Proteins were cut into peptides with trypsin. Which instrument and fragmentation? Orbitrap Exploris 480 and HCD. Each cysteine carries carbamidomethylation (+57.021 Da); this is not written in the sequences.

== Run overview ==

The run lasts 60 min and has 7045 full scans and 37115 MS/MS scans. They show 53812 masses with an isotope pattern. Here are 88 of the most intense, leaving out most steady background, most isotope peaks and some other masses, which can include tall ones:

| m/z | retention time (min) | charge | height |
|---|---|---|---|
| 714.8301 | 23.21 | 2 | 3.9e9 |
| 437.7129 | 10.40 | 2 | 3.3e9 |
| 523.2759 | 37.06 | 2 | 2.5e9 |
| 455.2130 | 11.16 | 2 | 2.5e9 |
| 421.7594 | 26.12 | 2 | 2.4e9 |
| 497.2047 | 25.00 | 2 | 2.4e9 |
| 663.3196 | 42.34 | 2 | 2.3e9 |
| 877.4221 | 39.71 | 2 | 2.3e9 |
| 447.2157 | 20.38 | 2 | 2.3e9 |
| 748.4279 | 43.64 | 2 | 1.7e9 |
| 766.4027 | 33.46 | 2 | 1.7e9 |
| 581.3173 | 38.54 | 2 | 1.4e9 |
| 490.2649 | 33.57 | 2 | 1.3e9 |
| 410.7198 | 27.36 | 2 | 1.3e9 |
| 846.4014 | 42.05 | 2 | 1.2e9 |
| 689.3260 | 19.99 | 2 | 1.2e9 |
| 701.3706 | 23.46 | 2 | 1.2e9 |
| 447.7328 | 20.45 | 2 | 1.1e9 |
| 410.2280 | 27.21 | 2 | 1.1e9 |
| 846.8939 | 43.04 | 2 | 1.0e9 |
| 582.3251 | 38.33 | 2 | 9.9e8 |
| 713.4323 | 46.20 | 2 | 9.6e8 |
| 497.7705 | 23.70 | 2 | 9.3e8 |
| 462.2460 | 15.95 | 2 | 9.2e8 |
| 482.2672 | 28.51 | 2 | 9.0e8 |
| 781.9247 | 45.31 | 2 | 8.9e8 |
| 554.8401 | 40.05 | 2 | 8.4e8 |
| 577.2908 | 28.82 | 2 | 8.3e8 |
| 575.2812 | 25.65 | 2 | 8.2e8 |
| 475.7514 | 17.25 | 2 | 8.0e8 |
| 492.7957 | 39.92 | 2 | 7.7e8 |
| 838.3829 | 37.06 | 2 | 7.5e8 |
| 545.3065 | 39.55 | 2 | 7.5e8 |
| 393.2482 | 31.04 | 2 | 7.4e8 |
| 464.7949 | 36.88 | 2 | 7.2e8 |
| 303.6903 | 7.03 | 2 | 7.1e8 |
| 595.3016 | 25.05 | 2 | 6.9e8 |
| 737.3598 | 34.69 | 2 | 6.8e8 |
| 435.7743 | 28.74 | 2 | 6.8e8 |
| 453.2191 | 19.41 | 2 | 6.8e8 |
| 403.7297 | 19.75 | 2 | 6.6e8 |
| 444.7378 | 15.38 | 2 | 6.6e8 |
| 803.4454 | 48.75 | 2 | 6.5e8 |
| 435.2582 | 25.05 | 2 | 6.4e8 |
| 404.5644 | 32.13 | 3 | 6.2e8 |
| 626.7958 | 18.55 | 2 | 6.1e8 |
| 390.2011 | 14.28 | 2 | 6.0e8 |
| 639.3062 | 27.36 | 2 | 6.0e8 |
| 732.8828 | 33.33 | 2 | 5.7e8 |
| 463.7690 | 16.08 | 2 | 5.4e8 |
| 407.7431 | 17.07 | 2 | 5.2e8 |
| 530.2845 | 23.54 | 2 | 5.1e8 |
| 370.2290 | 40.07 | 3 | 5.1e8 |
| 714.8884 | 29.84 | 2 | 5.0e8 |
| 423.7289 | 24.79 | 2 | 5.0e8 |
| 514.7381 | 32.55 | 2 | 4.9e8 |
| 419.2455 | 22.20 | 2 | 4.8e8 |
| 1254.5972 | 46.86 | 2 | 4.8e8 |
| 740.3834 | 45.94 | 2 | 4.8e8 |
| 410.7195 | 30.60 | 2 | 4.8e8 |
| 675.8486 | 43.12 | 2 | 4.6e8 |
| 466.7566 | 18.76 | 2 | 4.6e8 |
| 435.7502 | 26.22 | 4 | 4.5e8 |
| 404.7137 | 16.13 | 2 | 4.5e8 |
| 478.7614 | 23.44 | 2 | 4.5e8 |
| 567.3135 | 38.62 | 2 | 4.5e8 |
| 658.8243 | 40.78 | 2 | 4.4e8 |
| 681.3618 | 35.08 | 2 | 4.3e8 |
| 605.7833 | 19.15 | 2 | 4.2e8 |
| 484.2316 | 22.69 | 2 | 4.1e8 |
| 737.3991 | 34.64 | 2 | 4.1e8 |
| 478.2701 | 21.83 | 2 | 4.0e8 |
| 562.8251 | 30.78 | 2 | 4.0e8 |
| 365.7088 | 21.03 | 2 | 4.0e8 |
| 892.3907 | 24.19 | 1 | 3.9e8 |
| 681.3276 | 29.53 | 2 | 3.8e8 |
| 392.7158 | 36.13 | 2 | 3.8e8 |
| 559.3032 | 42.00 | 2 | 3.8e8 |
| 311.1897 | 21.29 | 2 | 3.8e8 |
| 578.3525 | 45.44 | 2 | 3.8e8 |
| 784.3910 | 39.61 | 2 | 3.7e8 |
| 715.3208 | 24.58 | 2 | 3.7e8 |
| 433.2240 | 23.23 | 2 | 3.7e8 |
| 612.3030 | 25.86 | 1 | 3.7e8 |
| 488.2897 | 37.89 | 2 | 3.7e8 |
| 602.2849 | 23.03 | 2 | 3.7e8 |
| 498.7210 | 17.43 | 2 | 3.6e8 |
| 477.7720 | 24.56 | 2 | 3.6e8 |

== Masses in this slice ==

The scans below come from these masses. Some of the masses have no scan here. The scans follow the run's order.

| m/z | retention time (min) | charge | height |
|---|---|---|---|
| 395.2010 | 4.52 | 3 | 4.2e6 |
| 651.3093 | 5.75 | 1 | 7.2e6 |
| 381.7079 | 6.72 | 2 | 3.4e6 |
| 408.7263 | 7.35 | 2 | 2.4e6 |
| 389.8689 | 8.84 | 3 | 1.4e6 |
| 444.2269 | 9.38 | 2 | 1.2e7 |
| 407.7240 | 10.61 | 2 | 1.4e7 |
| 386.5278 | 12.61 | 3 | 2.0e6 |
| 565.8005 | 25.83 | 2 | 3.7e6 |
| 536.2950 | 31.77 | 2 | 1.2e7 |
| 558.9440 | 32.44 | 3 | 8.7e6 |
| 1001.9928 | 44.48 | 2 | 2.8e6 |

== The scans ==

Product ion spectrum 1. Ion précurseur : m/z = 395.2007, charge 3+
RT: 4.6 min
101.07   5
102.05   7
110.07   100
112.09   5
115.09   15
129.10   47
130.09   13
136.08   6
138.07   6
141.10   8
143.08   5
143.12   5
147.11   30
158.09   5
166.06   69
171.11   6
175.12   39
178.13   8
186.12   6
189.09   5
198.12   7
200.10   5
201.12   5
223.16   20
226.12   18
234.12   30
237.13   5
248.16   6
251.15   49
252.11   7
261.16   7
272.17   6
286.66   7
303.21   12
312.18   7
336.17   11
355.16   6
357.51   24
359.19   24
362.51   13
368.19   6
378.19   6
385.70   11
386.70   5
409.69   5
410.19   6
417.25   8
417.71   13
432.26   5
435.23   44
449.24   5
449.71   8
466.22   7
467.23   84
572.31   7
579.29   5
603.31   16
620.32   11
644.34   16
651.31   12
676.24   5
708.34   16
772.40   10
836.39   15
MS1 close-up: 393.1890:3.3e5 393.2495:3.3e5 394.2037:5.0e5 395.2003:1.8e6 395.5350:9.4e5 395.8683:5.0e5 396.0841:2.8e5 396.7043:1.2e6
Candidates, best first:
1. IHPQEM[+15.9949]EKR	0.99
Peak assignments:
m/z 101.07: imm(Q)
m/z 102.05: imm(E)
m/z 110.07: imm(H)
m/z 112.09: imm(R-NH3)
m/z 158.09: y1-NH3
m/z 175.12: y1
m/z 223.16: a2
m/z 251.15: b2
m/z 303.21: y2
m/z 355.16: int(PQE)
m/z 357.51: y8+++
m/z 409.69: y6-H2O++
m/z 410.19: y6-NH3++
m/z 432.26: y3
m/z 435.23: y7-CH4SO++
m/z 467.23: y7++
m/z 579.29: y4
m/z 644.34: y5-CH4SO
m/z 708.34: y5
m/z 772.40: y6-CH4SO
m/z 836.39: y6

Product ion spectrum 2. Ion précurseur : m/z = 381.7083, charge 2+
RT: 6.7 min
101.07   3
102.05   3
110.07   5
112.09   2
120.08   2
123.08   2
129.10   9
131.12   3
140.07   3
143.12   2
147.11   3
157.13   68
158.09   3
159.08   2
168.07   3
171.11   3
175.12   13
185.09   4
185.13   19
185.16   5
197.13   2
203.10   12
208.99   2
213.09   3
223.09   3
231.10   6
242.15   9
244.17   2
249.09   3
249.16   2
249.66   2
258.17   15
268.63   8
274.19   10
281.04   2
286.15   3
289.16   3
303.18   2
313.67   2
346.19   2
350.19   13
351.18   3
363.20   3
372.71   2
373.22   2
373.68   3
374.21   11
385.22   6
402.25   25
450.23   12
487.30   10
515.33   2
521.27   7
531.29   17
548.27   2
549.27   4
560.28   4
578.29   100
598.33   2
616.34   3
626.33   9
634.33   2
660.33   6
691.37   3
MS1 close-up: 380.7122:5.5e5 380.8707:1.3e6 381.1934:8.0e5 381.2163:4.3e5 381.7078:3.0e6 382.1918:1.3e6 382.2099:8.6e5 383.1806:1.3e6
Candidates, best first:
1. ALGASTSR	0.99
Peak assignments:
m/z 112.09: imm(R-NH3)
m/z 143.12: int(LG-CO)
m/z 157.13: a2
m/z 158.09: y1-NH3
m/z 159.08: int(AS)
m/z 171.11: int(LG)
m/z 175.12: y1
m/z 185.13: b2
m/z 242.15: b3
m/z 346.19: y7++
m/z 363.20: y3
m/z 450.23: y4
m/z 521.27: y5
m/z 560.28: y6-H2O
m/z 578.29: y6
m/z 691.37: y7

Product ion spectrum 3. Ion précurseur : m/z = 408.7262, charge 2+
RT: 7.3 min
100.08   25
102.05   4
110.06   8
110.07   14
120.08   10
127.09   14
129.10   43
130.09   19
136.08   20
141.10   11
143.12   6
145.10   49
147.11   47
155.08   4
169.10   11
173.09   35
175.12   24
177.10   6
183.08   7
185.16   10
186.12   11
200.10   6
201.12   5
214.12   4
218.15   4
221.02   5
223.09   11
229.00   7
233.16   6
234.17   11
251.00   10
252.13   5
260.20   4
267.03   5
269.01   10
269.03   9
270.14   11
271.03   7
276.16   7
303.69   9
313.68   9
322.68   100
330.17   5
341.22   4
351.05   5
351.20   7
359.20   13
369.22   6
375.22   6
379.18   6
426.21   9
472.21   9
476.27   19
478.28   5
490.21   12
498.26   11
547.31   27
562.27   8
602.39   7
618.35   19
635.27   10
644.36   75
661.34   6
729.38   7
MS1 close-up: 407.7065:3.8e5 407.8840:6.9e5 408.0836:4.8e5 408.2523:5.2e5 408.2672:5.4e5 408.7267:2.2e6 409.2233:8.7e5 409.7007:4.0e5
Candidates, best first:
1. ATPATVEK	0.99
Peak assignments:
m/z 102.05: imm(E)
m/z 129.10: y1-H2O
m/z 130.09: y1-NH3
m/z 141.10: int(PA-CO)
m/z 145.10: a2
m/z 147.11: y1
m/z 155.08: b2-H2O
m/z 169.10: int(PA)
m/z 173.09: b2
m/z 201.12: int(TV)
m/z 252.13: b3-H2O
m/z 270.14: b3
m/z 276.16: y2
m/z 313.68: y6-H2O++
m/z 322.68: y6++
m/z 330.17: int(TVE)
m/z 369.22: int(PATV)
m/z 375.22: y3
m/z 476.27: y4
m/z 498.26: int(PATVE)
m/z 547.31: y5
m/z 644.36: y6

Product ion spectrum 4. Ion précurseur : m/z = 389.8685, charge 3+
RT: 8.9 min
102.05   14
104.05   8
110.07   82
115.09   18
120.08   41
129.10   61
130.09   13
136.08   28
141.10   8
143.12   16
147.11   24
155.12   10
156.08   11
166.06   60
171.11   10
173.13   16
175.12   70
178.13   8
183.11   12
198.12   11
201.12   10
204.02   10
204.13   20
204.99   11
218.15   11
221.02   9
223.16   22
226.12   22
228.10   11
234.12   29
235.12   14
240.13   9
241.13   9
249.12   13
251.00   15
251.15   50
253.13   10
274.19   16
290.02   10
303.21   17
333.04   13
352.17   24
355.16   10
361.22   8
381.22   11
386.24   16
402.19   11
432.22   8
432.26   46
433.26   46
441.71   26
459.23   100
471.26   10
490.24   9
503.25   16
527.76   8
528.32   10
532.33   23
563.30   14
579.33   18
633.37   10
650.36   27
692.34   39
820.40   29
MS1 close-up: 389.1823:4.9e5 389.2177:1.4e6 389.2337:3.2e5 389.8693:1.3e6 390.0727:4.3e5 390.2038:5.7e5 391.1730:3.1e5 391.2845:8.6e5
Against scan 1, this peptide measures about 16.00 Da lighter. Recurring here: that scan's b2, y1, y2 and y3. Moved by the same mass, divided by the ion's charge: scan 1's y4 to 563.30, y5 to 692.34, y6 to 820.40, y7++ to 459.23, y8+++ to 352.17.
Candidates, best first:
1. IHPQEMEKR	0.99
Peak assignments:
m/z 102.05: imm(E)
m/z 104.05: imm(M)
m/z 110.07: imm(H)
m/z 175.12: y1
m/z 223.16: a2
m/z 251.15: b2
m/z 303.21: y2
m/z 352.17: y8+++
m/z 355.16: int(PQE)
m/z 402.19: y6-NH3++
m/z 432.26: y3
m/z 459.23: y7++
m/z 527.76: y8++
m/z 563.30: y4
m/z 692.34: y5
m/z 820.40: y6

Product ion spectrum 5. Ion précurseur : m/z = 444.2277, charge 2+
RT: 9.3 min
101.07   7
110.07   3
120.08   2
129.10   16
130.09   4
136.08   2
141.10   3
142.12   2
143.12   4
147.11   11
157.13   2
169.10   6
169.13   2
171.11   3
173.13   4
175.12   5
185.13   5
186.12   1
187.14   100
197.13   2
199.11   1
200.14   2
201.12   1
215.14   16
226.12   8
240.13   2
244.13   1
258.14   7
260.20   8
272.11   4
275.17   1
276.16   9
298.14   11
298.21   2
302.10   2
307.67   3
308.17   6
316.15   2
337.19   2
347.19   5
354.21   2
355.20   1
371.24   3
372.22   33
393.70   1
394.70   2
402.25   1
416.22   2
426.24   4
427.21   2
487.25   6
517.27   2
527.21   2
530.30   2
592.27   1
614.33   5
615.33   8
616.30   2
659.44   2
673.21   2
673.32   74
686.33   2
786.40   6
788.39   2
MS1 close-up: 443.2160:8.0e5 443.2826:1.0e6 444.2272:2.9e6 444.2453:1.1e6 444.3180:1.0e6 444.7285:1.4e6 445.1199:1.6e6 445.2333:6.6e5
Candidates, best first:
1. TLGEN[+0.9840]PQK	0.99
Peak assignments:
m/z 101.07: imm(Q)
m/z 129.10: y1-H2O
m/z 130.09: y1-NH3
m/z 143.12: int(LG-CO)
m/z 147.11: y1
m/z 171.11: int(LG)
m/z 187.14: a2
m/z 197.13: b2-H2O
m/z 215.14: b2
m/z 226.12: int(PQ)
m/z 244.13: y4++
m/z 258.14: y2-NH3
m/z 275.17: y2
m/z 302.10: int(GEN[+0.9840])
m/z 354.21: y3-H2O
m/z 355.20: y3-NH3
m/z 372.22: y3
m/z 393.70: y7++
m/z 487.25: y4
m/z 616.30: y5
m/z 673.32: y6
m/z 786.40: y7

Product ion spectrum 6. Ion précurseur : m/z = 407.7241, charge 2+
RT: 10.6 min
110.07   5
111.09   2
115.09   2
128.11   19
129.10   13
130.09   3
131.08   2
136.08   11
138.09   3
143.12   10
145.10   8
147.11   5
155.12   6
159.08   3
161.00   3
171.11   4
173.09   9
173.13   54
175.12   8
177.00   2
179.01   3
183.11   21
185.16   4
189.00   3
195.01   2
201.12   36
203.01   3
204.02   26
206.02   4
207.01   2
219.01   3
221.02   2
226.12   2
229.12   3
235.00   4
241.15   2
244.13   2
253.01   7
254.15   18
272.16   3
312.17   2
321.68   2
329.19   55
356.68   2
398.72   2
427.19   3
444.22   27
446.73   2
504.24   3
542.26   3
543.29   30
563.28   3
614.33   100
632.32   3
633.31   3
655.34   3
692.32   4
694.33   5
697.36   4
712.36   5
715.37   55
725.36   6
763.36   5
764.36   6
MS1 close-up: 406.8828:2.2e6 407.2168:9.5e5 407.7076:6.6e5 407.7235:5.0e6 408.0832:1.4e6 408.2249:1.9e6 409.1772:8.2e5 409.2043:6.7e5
Candidates, best first:
1. TAVVDPGR	0.75
2. another sequence or form	0.25
Peak assignments:
m/z 145.10: a2
m/z 173.09: b2
m/z 175.12: y1
m/z 254.15: b3-H2O
m/z 272.16: b3
m/z 312.17: y3-NH3
m/z 321.68: y6++
m/z 329.19: y3
m/z 398.72: p-H2O++
m/z 427.19: y4-NH3
m/z 444.22: y4
m/z 543.29: y5

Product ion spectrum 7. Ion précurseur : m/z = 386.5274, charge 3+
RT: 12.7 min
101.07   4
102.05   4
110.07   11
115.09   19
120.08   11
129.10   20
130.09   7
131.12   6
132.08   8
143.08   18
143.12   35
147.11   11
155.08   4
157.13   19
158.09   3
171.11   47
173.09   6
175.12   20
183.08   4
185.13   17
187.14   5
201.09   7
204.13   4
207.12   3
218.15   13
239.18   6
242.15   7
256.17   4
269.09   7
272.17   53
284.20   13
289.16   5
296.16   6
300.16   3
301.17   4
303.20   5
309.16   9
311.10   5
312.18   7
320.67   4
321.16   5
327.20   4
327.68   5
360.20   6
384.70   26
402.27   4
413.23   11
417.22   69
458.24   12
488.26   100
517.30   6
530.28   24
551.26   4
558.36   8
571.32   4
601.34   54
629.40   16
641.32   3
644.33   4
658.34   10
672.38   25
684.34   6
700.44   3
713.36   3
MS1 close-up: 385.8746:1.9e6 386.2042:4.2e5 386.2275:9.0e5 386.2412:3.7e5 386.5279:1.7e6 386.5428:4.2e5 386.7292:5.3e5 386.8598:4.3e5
Candidates, best first:
1. NQFGGHAVEAK	0.90
Peak assignments:
m/z 101.07: imm(Q)
m/z 102.05: imm(E)
m/z 110.07: imm(H)
m/z 120.08: imm(F)
m/z 129.10: y1-H2O
m/z 130.09: y1-NH3
m/z 147.11: y1
m/z 218.15: y2
m/z 327.68: y6++
m/z 384.70: y8++
m/z 458.24: y9++
m/z 517.30: y5

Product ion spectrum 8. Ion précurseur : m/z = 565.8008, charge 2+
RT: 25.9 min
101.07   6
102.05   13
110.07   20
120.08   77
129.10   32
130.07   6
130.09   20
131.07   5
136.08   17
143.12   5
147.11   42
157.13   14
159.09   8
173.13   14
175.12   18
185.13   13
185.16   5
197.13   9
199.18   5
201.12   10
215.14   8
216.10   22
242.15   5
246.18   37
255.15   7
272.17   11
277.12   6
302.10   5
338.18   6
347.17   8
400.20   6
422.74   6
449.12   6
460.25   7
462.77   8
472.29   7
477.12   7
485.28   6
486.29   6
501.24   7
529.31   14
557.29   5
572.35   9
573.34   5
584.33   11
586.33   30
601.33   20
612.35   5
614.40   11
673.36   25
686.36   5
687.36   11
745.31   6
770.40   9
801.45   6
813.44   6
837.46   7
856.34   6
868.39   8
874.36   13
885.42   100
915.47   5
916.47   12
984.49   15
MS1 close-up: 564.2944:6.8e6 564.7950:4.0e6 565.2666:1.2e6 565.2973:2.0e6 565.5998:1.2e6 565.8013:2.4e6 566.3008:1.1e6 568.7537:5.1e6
Candidates, best first:
1. RAGWLGEDVK	0.90
Peak assignments:
m/z 102.05: imm(E)
m/z 129.10: y1-H2O
m/z 130.09: y1-NH3
m/z 147.11: y1
m/z 159.09: imm(W)
m/z 246.18: y2
m/z 302.10: int(GED)
m/z 557.29: p-NH3++
m/z 584.33: b5
m/z 770.40: b7
m/z 868.39: b8-NH3
m/z 885.42: b8
m/z 984.49: b9

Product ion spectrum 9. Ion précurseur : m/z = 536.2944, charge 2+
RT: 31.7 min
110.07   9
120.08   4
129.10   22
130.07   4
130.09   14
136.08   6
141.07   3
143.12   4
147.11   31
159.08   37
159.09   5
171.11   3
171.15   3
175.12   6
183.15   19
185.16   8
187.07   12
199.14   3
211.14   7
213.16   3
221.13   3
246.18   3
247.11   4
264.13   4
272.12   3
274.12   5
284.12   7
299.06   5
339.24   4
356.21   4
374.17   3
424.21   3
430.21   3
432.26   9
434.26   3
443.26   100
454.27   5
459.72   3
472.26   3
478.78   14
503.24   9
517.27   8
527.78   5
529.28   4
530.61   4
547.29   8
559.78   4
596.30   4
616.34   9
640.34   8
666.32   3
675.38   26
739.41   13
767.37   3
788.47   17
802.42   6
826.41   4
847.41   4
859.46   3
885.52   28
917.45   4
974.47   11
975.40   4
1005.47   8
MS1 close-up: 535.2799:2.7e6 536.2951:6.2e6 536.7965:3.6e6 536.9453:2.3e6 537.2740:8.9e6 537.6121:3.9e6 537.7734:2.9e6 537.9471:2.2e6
Candidates, best first:
1. DAPIKDWVK	0.99
Peak assignments:
m/z 129.10: y1-H2O
m/z 130.09: y1-NH3
m/z 147.11: y1
m/z 159.08: a2
m/z 159.09: imm(W)
m/z 183.15: int(PI-CO)
m/z 187.07: b2
m/z 211.14: int(PI)
m/z 246.18: y2
m/z 284.12: b3
m/z 339.24: int(PIK)
m/z 430.21: int(KDW)
m/z 432.26: y3
m/z 434.26: y7-H2O++
m/z 443.26: y7++
m/z 454.27: int(PIKD)
m/z 478.78: y8++
m/z 527.78: p-NH3++
m/z 529.28: y4-H2O
m/z 547.29: y4
m/z 675.38: y5
m/z 739.41: int(PIKDWV)
m/z 788.47: y6
m/z 826.41: b7
m/z 885.52: y7
Likely interfering peptide: VGDWVNVER, charge 2, m/z 537.27; its peaks: y1 175.12, b3 272.12, y4 517.27, y5 616.34, y6 802.42, y7 917.45, y8 974.47

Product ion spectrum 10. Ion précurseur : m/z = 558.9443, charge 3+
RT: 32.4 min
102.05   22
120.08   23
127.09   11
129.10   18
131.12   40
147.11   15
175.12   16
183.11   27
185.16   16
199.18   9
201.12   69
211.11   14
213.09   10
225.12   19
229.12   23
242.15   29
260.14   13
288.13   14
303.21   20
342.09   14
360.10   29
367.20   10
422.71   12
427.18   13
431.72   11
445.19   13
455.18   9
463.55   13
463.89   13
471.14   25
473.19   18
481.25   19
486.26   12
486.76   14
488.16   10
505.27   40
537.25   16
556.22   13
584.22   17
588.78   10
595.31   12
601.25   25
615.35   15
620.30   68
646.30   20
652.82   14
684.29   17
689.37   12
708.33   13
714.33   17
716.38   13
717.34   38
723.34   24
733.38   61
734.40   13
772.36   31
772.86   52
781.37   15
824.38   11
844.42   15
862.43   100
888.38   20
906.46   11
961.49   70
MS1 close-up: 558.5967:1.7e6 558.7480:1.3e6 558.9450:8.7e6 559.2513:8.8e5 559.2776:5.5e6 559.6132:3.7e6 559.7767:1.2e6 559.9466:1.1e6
Candidates, best first:
1. IQEDDIVELDSDRK	0.99
Peak assignments:
m/z 102.05: imm(E)
m/z 129.10: y1-H2O
m/z 147.11: y1
m/z 201.12: int(DI-CO)
m/z 225.12: b2-NH3
m/z 229.12: int(DI)
m/z 242.15: b2
m/z 303.21: y2
m/z 342.09: int(EDD-H2O)
m/z 360.10: int(EDD)
m/z 367.20: y6++
m/z 422.71: y7-H2O++
m/z 431.72: y7++
m/z 445.19: int(ELDS)
m/z 473.19: int(EDDI)
m/z 481.25: y8++
m/z 488.16: int(QEDD)
m/z 505.27: y4
m/z 584.22: b5-NH3
m/z 595.31: y10++
m/z 601.25: b5
m/z 620.30: y5
m/z 652.82: y11++
m/z 708.33: y12-H2O++
m/z 714.33: b6
m/z 717.34: y12++
m/z 733.38: y6
m/z 772.36: y13-H2O++
m/z 772.86: y13-NH3++
m/z 781.37: y13++
m/z 844.42: y7-H2O
m/z 862.43: y7
m/z 961.49: y8

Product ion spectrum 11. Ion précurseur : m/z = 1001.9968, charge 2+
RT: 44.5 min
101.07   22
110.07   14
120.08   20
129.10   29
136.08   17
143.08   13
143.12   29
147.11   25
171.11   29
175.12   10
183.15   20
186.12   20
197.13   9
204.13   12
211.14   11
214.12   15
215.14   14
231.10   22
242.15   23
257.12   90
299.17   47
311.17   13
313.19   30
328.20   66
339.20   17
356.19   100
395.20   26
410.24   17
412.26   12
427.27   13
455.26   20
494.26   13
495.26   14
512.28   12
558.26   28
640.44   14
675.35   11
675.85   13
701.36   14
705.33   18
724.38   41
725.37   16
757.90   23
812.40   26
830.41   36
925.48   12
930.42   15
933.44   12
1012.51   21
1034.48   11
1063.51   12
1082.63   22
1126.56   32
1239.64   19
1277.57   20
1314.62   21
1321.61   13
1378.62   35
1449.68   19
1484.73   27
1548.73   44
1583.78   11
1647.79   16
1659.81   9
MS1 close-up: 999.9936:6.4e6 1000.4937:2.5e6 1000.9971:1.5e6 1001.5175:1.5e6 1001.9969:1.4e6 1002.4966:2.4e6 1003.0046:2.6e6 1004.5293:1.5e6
Candidates, best first:
1. AANVVGLTDQTDLFYTM[+15.9949]K	0.99
Peak assignments:
m/z 101.07: imm(Q)
m/z 120.08: imm(F)
m/z 129.10: y1-H2O
m/z 136.08: imm(Y)
m/z 143.08: b2
m/z 147.11: y1
m/z 257.12: b3
m/z 313.19: int(NVV)
m/z 328.20: a4
m/z 356.19: b4
m/z 395.20: y3
m/z 427.27: a5
m/z 455.26: b5
m/z 494.26: y4-CH4SO
m/z 495.26: b6-NH3
m/z 512.28: b6
m/z 558.26: y4
m/z 705.33: y5
m/z 933.44: y7
m/z 1034.48: y8
m/z 1277.57: y10
m/z 1314.62: y11-CH4SO
m/z 1378.62: y11
m/z 1484.73: y13-CH4SO
m/z 1548.73: y13
m/z 1647.79: y14

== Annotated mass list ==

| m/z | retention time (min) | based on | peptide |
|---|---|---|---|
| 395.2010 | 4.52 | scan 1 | IHPQEM[+15.9949]EKR |
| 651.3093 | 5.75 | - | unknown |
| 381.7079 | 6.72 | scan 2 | ALGASTSR |
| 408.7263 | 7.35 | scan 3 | ATPATVEK |
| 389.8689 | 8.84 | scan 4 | IHPQEMEKR |
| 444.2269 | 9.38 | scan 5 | TLGEN[+0.9840]PQK |
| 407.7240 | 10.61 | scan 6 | TAVVDPGR (uncertain) |
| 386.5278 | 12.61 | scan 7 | NQFGGHAVEAK |
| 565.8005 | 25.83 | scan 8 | RAGWLGEDVK |
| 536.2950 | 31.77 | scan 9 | DAPIKDWVK |
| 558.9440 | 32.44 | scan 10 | IQEDDIVELDSDRK |
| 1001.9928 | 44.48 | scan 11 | AANVVGLTDQTDLFYTM[+15.9949]K |